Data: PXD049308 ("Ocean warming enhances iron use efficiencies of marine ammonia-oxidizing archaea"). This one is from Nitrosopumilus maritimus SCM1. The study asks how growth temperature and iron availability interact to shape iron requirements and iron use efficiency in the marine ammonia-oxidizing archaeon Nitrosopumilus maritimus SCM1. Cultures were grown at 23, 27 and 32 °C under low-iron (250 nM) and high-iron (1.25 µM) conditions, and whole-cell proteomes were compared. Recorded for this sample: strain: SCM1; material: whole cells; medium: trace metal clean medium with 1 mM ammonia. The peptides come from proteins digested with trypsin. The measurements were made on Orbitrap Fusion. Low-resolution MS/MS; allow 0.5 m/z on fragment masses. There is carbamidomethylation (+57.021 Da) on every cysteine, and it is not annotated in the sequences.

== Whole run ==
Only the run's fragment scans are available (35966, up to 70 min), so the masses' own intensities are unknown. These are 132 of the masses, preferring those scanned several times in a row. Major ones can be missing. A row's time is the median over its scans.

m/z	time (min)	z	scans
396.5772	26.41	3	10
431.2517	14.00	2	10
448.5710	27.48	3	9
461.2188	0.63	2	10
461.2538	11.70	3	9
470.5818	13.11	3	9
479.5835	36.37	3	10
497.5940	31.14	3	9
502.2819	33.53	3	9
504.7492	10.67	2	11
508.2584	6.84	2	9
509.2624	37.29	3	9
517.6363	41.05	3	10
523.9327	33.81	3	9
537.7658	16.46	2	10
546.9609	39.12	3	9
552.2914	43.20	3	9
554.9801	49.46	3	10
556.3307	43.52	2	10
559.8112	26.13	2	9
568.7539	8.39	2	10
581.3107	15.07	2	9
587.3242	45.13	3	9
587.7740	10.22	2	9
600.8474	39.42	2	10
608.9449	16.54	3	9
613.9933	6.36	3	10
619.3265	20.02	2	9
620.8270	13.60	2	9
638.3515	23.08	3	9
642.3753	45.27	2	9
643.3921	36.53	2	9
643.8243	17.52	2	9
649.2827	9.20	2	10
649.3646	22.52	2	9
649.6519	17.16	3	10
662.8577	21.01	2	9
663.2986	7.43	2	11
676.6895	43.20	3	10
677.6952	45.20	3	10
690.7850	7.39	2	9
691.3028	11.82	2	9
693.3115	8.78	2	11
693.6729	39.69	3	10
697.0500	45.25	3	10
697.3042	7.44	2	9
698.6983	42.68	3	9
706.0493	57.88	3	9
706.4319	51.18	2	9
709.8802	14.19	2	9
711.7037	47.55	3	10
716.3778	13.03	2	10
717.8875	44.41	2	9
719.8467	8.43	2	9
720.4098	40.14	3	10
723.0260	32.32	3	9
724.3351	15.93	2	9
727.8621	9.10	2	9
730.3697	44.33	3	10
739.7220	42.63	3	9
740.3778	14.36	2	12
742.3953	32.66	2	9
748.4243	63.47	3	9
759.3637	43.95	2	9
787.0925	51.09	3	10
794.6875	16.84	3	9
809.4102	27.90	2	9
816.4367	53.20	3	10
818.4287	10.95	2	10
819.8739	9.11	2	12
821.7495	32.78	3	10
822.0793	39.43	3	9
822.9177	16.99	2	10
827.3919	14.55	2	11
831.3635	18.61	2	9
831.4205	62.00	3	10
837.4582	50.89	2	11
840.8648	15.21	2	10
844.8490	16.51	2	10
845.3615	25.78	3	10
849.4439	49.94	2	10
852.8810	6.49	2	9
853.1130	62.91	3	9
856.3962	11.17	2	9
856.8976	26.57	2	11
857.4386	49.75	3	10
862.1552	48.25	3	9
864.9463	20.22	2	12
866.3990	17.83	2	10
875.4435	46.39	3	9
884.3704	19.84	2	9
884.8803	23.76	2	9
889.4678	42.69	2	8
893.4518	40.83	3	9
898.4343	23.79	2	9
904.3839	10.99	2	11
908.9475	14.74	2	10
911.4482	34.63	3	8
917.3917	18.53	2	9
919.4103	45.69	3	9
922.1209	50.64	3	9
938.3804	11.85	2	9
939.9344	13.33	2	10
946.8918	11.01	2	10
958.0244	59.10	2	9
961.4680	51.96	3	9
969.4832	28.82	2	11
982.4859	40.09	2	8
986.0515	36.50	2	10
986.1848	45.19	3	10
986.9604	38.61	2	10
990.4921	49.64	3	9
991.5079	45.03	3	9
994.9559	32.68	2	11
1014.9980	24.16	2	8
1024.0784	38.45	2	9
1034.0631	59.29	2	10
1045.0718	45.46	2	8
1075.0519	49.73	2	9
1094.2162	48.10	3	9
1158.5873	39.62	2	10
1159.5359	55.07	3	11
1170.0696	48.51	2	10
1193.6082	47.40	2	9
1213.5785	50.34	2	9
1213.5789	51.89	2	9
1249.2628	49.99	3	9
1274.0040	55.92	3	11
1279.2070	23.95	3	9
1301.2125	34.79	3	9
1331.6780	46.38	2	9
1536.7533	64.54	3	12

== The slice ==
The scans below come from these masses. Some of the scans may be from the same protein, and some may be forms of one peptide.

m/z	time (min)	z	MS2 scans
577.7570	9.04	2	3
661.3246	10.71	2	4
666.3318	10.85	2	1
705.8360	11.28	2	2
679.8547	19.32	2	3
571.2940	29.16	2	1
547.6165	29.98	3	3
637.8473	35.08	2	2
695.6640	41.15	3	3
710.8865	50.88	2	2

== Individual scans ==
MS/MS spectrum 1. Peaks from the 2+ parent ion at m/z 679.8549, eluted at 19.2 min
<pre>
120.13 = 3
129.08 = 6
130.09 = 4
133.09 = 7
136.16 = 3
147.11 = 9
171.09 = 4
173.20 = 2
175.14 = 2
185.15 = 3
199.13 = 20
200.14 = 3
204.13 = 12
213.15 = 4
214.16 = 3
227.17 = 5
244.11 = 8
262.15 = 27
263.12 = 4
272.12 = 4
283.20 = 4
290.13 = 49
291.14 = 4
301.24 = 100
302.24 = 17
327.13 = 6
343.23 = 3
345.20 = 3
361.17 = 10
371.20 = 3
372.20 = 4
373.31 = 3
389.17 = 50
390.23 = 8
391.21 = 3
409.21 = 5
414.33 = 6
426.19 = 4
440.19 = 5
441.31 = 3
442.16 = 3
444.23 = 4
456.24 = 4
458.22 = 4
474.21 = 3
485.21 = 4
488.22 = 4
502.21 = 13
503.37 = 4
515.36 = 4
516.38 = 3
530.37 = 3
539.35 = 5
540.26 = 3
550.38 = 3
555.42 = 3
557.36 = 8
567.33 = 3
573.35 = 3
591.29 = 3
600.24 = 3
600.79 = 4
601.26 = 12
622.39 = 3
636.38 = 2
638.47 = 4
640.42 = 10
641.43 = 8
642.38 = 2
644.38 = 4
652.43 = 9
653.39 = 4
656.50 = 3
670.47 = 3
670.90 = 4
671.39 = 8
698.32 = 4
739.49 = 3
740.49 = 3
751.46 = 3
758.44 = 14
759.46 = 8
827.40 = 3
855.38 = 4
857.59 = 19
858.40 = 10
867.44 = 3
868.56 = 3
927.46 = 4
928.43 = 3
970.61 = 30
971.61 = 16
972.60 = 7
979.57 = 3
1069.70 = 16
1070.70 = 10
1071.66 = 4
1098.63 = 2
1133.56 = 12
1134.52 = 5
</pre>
Potential peptides:
1. CEVLVNETIPGK	very strong
From: Uncharacterized protein (Nmar_1483, A9A4S5)
Peak annotations:
147.11,y1+
204.13,y2+
301.24,y3+
414.33,y4+
515.36,y5+
644.38,y6+
758.44,y7+
857.59,y8+
970.61,y9+
1069.70,y10+
290.13,b2+
389.17,b3+
502.21,b4+
601.26,b5+
283.20,y3-H2O+
740.49,y7-H2O+
272.12,b2-H2O+
371.20,b3-H2O+
698.32,b6-NH3+
827.40,b7-NH3+
927.46,b8-H2O+
133.09,a1+
262.15,a2+
361.17,a3+
474.21,a4+
573.35,a5+
390.23,b3+ iso1
503.37,b4+ iso1
759.46,y7+ iso1
858.40,y8+ iso1
971.61,y9+ iso1
1070.70,y10+ iso1

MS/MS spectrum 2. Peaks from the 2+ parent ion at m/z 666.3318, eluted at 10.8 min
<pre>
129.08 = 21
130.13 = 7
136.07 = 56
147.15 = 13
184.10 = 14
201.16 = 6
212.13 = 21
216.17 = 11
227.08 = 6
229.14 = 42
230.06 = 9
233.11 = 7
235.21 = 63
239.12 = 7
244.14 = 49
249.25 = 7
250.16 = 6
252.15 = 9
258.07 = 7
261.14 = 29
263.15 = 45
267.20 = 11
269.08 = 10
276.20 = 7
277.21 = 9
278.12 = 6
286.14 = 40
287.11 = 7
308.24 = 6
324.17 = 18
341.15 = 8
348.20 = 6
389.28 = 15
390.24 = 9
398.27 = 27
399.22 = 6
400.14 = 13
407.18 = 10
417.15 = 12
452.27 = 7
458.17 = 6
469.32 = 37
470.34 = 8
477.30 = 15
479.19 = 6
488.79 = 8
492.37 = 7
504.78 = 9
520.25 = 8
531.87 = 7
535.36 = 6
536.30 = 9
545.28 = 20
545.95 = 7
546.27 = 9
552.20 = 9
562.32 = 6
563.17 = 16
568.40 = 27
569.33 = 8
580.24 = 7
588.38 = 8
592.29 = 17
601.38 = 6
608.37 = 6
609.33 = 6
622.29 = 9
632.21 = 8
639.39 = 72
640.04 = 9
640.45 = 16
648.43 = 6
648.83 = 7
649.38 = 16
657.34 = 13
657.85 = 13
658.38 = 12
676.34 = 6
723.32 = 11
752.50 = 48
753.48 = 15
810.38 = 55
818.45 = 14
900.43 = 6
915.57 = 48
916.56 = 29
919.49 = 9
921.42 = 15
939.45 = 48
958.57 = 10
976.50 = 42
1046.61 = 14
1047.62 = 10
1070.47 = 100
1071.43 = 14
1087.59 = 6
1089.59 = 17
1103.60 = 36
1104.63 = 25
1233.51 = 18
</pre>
Potential peptides:
1. NNGMYIAVAHNK	very strong
From: Uncharacterized protein (Nmar_1483, A9A4S5)
Peak annotations:
147.15,y1+
261.14,y2+
398.27,y3+
469.32,y4+
568.40,y5+
639.39,y6+
752.50,y7+
915.57,y8+
1046.61,y9+
1103.60,y10+
609.33,y11++
229.14,b2+
286.14,b3+
417.15,b4+
580.24,b5+
536.30,b10++
129.08,y1-H2O+
244.14,y2-NH3+
452.27,y4-NH3+
212.13,b2-NH3+
269.08,b3-NH3+
400.14,b4-NH3+
562.32,b5-H2O+
563.17,b5-NH3+
676.34,b6-NH3+
201.16,a2+
258.07,a3+
389.28,a4+
552.20,a5+ or y10++
657.34,prec-H2O++
136.07,imm. Y
470.34,y4+ iso1
569.33,y5+ iso1
753.48,y7+ iso1
916.56,y8+ iso1
1047.62,y9+ iso1
1104.63,y10+ iso1

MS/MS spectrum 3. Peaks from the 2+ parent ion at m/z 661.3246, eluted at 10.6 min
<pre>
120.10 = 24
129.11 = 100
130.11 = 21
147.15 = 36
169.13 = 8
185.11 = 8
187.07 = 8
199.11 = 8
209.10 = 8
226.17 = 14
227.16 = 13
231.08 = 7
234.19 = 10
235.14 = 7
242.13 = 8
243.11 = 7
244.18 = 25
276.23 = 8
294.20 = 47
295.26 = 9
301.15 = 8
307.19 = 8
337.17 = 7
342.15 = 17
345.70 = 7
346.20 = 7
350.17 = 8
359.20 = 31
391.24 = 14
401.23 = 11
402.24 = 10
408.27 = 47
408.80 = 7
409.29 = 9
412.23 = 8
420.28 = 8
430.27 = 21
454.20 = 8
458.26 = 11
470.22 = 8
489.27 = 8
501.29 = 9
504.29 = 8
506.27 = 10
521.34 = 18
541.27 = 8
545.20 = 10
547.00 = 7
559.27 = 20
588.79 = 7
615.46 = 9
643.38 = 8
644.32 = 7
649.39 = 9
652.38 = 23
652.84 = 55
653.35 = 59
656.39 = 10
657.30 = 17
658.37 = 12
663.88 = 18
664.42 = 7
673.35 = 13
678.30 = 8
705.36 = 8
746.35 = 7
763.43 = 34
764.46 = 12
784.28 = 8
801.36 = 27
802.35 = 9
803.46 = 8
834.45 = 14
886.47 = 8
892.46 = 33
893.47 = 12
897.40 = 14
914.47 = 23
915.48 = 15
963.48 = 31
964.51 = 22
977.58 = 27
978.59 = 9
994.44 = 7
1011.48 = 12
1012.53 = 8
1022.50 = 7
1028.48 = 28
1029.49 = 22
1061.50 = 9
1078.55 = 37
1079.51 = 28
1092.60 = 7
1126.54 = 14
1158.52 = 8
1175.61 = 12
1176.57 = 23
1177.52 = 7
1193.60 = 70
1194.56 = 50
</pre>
Potential peptides:
1. KDDAENQLNFK	very strong
From: Uncharacterized protein (Nmar_1483, A9A4S5)
Peak annotations:
147.15,y1+
294.20,y2+
408.27,y3+
521.34,y4+
649.39,y5+
763.43,y6+
892.46,y7+
963.48,y8+
1078.55,y9+
1193.60,y10+
244.18,b2+
359.20,b3+
430.27,b4+
559.27,b5+
673.35,b6+
337.17,b6++
801.36,b7+
914.47,b8+
1028.48,b9+
1175.61,b10+
129.11,y1-H2O+
276.23,y2-H2O+
391.24,y3-NH3+
504.29,y4-NH3+
746.35,y6-NH3+
1061.50,y9-NH3+
1176.57,y10-NH3+
226.17,b2-H2O+
342.15,b3-NH3+
412.23,b4-H2O+
541.27,b5-H2O+
784.28,b7-NH3+
897.40,b8-NH3+
1011.48,b9-NH3+
1158.52,b10-NH3+
886.47,a8+
652.38,prec-H2O++
120.10,imm. F
764.46,y6+ iso1
802.35,b7+ iso1
893.47,y7+ iso1
915.48,b8+ iso1
964.51,y8+ iso1
1012.53,b9-NH3+ iso1
1029.49,b9+ iso1
1079.51,y9+ iso1
1177.52,y10-NH3+ iso1
1194.56,y10+ iso1

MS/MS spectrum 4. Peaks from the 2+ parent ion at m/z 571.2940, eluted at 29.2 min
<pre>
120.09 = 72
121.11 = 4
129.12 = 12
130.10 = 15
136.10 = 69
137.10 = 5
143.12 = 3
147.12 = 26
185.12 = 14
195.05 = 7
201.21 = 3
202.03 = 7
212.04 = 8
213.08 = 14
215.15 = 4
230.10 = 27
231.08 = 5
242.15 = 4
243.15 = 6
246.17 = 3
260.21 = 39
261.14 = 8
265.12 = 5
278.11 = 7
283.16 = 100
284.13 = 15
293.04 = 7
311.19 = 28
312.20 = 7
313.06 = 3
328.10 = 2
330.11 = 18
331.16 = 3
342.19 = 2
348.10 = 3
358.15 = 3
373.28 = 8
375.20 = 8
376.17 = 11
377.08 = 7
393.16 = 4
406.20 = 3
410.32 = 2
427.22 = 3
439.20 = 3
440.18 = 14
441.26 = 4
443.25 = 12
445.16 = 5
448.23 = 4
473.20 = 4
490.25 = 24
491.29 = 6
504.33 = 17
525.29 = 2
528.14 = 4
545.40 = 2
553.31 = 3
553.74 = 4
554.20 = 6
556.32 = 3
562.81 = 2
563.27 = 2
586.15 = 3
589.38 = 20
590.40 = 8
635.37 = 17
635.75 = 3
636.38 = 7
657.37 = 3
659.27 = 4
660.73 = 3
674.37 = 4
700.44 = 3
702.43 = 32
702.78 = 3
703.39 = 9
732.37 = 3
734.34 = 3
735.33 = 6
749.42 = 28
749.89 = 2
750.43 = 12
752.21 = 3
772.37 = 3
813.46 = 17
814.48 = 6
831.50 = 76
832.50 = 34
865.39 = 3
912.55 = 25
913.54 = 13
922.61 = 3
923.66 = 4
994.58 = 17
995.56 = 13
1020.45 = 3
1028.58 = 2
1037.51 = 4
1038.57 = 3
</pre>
Potential peptides:
1. FYEIVDDIK	very strong
From: Uncharacterized protein (Nmar_1483, A9A4S5)
Peak annotations:
147.12,y1+
260.21,y2+
375.20,y3+
490.25,y4+
589.38,y5+
702.43,y6+
831.50,y7+
994.58,y8+
311.19,b2+
440.18,b3+
553.31,b4+
129.12,y1-H2O+
130.10,y1-NH3+
243.15,y2-NH3+
473.20,y4-NH3+
813.46,y7-H2O+
749.42,b6-H2O+
283.16,a2+
525.29,a4+
136.10,imm. Y
441.26,b3+ iso1
491.29,y4+ iso1
590.40,y5+ iso1
832.50,y7+ iso1

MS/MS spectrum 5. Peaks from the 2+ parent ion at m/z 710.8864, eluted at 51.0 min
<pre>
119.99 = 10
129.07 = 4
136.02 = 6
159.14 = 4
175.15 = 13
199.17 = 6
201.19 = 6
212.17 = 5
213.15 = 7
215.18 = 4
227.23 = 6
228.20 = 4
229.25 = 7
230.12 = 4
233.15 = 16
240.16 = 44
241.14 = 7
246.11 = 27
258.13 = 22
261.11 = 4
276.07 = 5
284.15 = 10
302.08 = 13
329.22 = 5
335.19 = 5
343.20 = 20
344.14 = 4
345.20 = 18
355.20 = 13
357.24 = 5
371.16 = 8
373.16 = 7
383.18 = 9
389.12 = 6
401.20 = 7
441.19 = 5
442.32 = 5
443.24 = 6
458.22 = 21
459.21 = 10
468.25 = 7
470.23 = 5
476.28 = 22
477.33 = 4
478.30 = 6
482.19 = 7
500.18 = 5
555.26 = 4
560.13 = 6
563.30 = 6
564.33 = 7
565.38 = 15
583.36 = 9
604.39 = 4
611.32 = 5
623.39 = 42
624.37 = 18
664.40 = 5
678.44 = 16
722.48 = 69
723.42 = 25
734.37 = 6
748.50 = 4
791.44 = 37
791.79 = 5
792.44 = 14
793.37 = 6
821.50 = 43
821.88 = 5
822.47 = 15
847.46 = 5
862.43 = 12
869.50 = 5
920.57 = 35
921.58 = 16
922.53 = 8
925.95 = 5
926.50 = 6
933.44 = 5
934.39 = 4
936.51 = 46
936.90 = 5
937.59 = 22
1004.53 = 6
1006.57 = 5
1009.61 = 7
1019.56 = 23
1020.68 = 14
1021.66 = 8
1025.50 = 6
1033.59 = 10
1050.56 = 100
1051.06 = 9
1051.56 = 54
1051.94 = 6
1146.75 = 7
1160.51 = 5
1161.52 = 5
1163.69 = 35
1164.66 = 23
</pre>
Potential peptides:
1. GSILNDVVFMGLR	very strong
From: DoxX family protein (Nmar_0693, A9A4A0)
Peak annotations:
175.15,y1+
345.20,y3+
476.28,y4+
623.39,y5+
722.48,y6+
821.50,y7+
936.51,y8+
1050.56,y9+
1163.69,y10+
258.13,b3+
371.16,b4+
458.22,y4-H2O+
1033.59,y9-NH3+
240.16,b3-H2O+
468.25,b5-NH3+
583.36,b6-NH3+
343.20,a4+
119.99,imm. F
477.33,y4+ iso1
624.37,y5+ iso1
723.42,y6+ iso1
1164.66,y10+ iso1

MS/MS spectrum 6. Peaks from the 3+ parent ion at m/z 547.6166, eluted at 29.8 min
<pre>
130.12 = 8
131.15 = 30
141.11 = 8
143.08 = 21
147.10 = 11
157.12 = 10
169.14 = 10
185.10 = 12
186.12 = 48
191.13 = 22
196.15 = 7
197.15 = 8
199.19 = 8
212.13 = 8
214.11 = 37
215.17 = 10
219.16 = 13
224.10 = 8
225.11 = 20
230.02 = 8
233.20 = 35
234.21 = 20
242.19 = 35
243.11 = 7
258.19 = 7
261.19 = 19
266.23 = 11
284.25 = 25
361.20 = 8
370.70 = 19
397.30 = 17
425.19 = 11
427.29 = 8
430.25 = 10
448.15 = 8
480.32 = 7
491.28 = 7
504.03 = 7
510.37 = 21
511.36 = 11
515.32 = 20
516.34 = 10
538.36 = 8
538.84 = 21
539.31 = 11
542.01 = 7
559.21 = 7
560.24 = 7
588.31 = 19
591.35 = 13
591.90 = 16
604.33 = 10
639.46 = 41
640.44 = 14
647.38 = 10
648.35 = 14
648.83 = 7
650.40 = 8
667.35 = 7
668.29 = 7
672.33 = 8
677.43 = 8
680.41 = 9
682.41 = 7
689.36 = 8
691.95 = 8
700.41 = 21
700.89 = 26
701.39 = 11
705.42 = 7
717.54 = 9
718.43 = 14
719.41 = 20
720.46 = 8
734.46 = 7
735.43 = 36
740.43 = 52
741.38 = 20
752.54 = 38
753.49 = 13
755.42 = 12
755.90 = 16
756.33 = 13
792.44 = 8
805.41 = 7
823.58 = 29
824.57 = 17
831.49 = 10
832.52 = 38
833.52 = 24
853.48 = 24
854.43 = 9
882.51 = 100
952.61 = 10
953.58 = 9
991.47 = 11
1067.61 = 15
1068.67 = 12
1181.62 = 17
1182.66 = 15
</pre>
Potential peptides:
1. LQSMNDEALELLHK	very strong
From: Uncharacterized protein (Nmar_1483, A9A4S5)
Peak annotations:
147.10,y1+
284.25,y2+
397.30,y3+
199.19,y3++
510.37,y4+
639.46,y5+
752.54,y6+
823.58,y7+
952.61,y8+
1067.61,y9+
1181.62,y10+
591.35,y10++
700.41,y12++
242.19,b2+
689.36,b6+
130.12,y1-NH3+
266.23,y2-H2O+
734.46,y6-H2O+
672.33,b6-NH3+
214.11,a2+
542.01,prec-H2O+++
640.44,y5+ iso1
753.49,y6+ iso1
824.57,y7+ iso1
1068.67,y9+ iso1
1182.66,y10+ iso1

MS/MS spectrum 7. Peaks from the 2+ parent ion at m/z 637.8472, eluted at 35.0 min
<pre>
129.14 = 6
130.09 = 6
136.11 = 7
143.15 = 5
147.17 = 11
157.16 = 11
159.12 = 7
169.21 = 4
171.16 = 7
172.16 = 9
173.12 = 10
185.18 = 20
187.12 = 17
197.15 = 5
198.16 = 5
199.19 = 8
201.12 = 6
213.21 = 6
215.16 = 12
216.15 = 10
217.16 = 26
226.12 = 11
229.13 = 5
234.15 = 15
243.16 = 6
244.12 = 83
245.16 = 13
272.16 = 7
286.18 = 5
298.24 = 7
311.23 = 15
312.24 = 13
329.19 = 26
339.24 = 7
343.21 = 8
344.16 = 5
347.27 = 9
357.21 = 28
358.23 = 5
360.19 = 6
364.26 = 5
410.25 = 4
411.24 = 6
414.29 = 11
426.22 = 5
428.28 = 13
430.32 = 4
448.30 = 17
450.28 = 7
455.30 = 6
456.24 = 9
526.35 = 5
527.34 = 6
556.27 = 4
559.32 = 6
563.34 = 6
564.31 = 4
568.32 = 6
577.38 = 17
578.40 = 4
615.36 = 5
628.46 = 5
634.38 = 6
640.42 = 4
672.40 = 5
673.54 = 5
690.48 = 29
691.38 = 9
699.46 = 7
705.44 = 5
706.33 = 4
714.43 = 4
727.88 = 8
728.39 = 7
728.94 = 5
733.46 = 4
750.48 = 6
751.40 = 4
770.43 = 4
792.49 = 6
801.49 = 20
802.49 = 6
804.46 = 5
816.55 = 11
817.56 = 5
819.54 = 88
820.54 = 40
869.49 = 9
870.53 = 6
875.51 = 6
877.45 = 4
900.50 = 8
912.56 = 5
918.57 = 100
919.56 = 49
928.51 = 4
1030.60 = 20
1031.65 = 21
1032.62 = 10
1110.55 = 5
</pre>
Potential peptides:
1. GDALVELETLSK	very strong
From: Uncharacterized protein (Nmar_1483, A9A4S5)
Peak annotations:
147.17,y1+
234.15,y2+
347.27,y3+
448.30,y4+
577.38,y5+
690.48,y6+
819.54,y7+
918.57,y8+
1031.65,y9+
173.12,b2+
244.12,b3+
357.21,b4+
456.24,b5+
928.51,b9+
129.14,y1-H2O+
217.16,y2-NH3+
430.32,y4-H2O+
559.32,y5-H2O+
672.40,y6-H2O+
801.49,y7-H2O+
226.12,b3-H2O+
339.24,b4-H2O+
1110.55,b11-H2O+
329.19,a4+
428.28,a5+
358.23,b4+ iso1
578.40,y5+ iso1
691.38,y6+ iso1
820.54,y7+ iso1
919.56,y8+ iso1
1032.62,y9+ iso1

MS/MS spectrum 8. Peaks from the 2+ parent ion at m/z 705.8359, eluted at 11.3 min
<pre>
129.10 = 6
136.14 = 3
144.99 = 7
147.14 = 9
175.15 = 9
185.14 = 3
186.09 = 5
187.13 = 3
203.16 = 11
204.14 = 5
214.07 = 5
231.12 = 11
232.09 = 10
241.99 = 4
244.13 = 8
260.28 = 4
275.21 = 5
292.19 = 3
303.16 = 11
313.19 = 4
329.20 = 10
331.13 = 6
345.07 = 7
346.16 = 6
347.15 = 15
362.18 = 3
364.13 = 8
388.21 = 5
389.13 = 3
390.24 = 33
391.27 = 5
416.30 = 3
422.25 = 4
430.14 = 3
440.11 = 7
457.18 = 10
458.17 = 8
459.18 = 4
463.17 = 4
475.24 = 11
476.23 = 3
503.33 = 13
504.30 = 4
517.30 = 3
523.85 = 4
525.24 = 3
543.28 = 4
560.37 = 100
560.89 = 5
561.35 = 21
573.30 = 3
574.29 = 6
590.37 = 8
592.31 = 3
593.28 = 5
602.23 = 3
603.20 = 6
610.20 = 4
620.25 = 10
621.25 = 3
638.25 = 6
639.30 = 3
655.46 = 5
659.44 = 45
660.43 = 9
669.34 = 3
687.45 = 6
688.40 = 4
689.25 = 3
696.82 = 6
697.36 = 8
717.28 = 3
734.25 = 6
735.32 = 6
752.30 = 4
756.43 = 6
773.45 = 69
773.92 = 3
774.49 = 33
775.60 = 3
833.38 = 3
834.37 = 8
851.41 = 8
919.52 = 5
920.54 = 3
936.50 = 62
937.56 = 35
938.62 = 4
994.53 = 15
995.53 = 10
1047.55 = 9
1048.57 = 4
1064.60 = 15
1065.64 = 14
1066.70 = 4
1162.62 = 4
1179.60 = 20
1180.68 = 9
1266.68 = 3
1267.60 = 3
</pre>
Potential peptides:
1. VFVECEEDKAGK	very strong
From: Uncharacterized protein (Nmar_1483, A9A4S5)
Peak annotations:
147.14,y1+
275.21,y3+
936.50,y8+
475.24,b4+
129.10,y1-H2O+
919.52,y8-NH3+
1047.55,y9-H2O+
457.18,b4-H2O+
1179.60,a10+
476.23,b4+ iso1
920.54,y8-NH3+ iso1
937.56,y8+ iso1

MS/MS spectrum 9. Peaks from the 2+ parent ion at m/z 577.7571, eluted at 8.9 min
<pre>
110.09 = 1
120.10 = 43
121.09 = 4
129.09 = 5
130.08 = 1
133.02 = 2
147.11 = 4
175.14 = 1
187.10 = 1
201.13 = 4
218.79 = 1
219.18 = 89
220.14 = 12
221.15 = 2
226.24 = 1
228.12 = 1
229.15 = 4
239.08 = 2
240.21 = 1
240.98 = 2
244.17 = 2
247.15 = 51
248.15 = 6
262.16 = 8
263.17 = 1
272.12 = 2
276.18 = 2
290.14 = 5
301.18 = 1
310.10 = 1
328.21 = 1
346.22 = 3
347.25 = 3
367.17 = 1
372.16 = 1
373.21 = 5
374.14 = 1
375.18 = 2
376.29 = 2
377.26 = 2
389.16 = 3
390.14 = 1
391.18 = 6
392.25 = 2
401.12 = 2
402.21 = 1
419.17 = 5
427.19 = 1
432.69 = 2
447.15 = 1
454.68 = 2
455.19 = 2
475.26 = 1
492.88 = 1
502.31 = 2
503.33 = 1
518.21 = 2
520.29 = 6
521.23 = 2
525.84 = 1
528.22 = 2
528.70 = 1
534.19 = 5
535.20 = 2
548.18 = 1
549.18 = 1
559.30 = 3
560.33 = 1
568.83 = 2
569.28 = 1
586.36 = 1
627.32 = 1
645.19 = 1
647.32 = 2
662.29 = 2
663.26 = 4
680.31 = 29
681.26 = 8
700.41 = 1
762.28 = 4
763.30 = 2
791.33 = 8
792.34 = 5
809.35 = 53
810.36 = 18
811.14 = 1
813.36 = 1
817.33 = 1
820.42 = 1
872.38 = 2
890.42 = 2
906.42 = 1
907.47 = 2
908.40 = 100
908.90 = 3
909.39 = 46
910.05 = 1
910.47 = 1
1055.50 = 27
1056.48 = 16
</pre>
Potential peptides:
1. VFVECEEDK	very strong
From: Uncharacterized protein (Nmar_1483, A9A4S5)
Peak annotations:
147.11,y1+
262.16,y2+
391.18,y3+
520.29,y4+
680.31,y5+
809.35,y6+
908.40,y7+
454.68,y7++
1055.50,y8+
528.22,y8++
247.15,b2+
346.22,b3+
129.09,y1-H2O+
244.17,y2-H2O+
373.21,y3-H2O+
663.26,y5-NH3+
791.33,y6-H2O+
229.15,b2-H2O+
219.18,a2+
120.10,imm. F
392.25,y3+ iso1
521.23,y4+ iso1
681.26,y5+ iso1
810.36,y6+ iso1
1056.48,y8+ iso1

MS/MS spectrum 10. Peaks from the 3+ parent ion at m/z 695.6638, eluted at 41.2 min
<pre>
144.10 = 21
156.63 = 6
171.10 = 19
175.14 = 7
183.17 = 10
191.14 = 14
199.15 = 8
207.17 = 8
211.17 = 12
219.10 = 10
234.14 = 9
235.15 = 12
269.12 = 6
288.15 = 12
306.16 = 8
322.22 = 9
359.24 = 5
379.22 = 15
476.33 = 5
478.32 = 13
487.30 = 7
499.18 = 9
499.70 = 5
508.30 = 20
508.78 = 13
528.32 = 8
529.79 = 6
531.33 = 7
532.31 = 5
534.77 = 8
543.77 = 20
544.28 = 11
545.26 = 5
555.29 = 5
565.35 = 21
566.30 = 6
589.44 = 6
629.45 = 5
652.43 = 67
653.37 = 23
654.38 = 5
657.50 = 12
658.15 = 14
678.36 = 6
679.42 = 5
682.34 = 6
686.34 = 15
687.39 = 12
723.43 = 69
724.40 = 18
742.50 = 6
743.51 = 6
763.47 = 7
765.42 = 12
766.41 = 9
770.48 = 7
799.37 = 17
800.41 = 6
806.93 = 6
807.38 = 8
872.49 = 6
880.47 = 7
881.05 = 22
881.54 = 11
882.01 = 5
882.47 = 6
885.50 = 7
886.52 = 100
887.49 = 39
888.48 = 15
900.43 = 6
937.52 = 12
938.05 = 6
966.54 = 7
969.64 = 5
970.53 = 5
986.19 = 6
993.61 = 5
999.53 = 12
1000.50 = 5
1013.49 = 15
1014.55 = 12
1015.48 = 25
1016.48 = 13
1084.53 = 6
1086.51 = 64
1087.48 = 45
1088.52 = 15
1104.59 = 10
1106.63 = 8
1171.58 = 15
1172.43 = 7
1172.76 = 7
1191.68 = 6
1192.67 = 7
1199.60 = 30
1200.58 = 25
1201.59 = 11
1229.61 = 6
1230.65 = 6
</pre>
Potential peptides:
1. SGDHGTMLTDAIYASSVGFR	very strong
From: Uncharacterized protein (Nmar_1483, A9A4S5)
Peak annotations:
175.14,y1+
322.22,y2+
379.22,y3+
478.32,y4+
565.35,y5+
652.43,y6+
723.43,y7+
886.52,y8+
999.53,y9+
199.15,b4++
555.29,b6+
686.34,b7+
799.37,b8+
900.43,b9+
1015.48,b10+
508.30,b10++
1086.51,b11+
543.77,b11++
1199.60,b12+
534.77,b11-H2O++
872.49,a9+
566.30,y5+ iso1
653.37,y6+ iso1
724.40,y7+ iso1
800.41,b8+ iso1
887.49,y8+ iso1
1000.50,y9+ iso1
1016.48,b10+ iso1
1087.48,b11+ iso1
1200.58,b12+ iso1

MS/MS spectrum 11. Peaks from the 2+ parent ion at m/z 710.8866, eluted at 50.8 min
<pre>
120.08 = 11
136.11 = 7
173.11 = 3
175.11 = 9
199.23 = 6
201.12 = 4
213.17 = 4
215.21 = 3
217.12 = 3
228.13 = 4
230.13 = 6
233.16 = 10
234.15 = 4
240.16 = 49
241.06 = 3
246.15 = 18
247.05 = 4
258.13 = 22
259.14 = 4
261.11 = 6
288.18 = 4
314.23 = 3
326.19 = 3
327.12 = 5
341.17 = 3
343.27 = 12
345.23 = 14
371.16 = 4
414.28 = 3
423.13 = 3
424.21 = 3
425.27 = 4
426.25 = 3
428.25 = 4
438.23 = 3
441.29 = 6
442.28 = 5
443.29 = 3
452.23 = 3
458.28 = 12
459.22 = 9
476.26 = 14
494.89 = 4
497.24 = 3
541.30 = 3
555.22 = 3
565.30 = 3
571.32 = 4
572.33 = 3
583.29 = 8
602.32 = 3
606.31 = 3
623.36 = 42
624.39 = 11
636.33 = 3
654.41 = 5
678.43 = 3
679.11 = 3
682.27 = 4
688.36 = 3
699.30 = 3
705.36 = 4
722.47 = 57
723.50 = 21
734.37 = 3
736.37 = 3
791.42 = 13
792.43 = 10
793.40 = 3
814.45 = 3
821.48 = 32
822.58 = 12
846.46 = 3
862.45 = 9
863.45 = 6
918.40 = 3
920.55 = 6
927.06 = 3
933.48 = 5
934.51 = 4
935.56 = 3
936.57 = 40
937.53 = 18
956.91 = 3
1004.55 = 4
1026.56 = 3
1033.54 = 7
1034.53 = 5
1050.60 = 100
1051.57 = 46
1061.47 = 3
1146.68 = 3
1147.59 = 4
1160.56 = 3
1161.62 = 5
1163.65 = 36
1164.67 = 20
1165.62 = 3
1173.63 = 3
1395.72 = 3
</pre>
Same precursor as scan 5 and at about the same time. The peaks in common include that scan's y3+, y4+, y5+, y6+, y7+, y8+, y9+ and y10+.
Potential peptides:
1. GSILNDVVFMGLR	very strong
From: DoxX family protein (Nmar_0693, A9A4A0)
Peak annotations:
175.11,y1+
288.18,y2+
345.23,y3+
476.26,y4+
623.36,y5+
722.47,y6+
821.48,y7+
936.57,y8+
1050.60,y9+
1163.65,y10+
258.13,b3+
371.16,b4+
699.30,b7+
458.28,y4-H2O+
606.31,y5-NH3+
705.36,y6-NH3+
918.40,y8-H2O+
1033.54,y9-NH3+
1146.68,y10-NH3+
240.16,b3-H2O+
583.29,b6-NH3+
230.13,a3+
343.27,a4+
120.08,imm. F
624.39,y5+ iso1
723.50,y6+ iso1
822.58,y7+ iso1
937.53,y8+ iso1
1034.53,y9-NH3+ iso1
1051.57,y9+ iso1
1164.67,y10+ iso1

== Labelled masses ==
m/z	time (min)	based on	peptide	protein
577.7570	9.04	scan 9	VFVECEEDK	Uncharacterized protein (A9A4S5)
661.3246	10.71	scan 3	KDDAENQLNFK	Uncharacterized protein (A9A4S5)
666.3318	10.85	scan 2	NNGMYIAVAHNK	Uncharacterized protein (A9A4S5)
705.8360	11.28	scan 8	VFVECEEDKAGK	Uncharacterized protein (A9A4S5)
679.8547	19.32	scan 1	CEVLVNETIPGK	Uncharacterized protein (A9A4S5)
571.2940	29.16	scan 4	FYEIVDDIK	Uncharacterized protein (A9A4S5)
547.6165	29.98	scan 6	LQSMNDEALELLHK	Uncharacterized protein (A9A4S5)
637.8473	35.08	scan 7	GDALVELETLSK	Uncharacterized protein (A9A4S5)
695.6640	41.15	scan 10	SGDHGTMLTDAIYASSVGFR	Uncharacterized protein (A9A4S5)
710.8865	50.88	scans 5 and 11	GSILNDVVFMGLR	DoxX family protein (A9A4A0)

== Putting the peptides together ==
- Scans 1, 2, 3, 4, 6, 7, 8, 9 and 10: 9 peptides of Uncharacterized protein (Nmar_1483, A9A4S5). These scans cover residues 52-77, 94-105, 117-128, 142-182 and 185-195 of its 209 residues.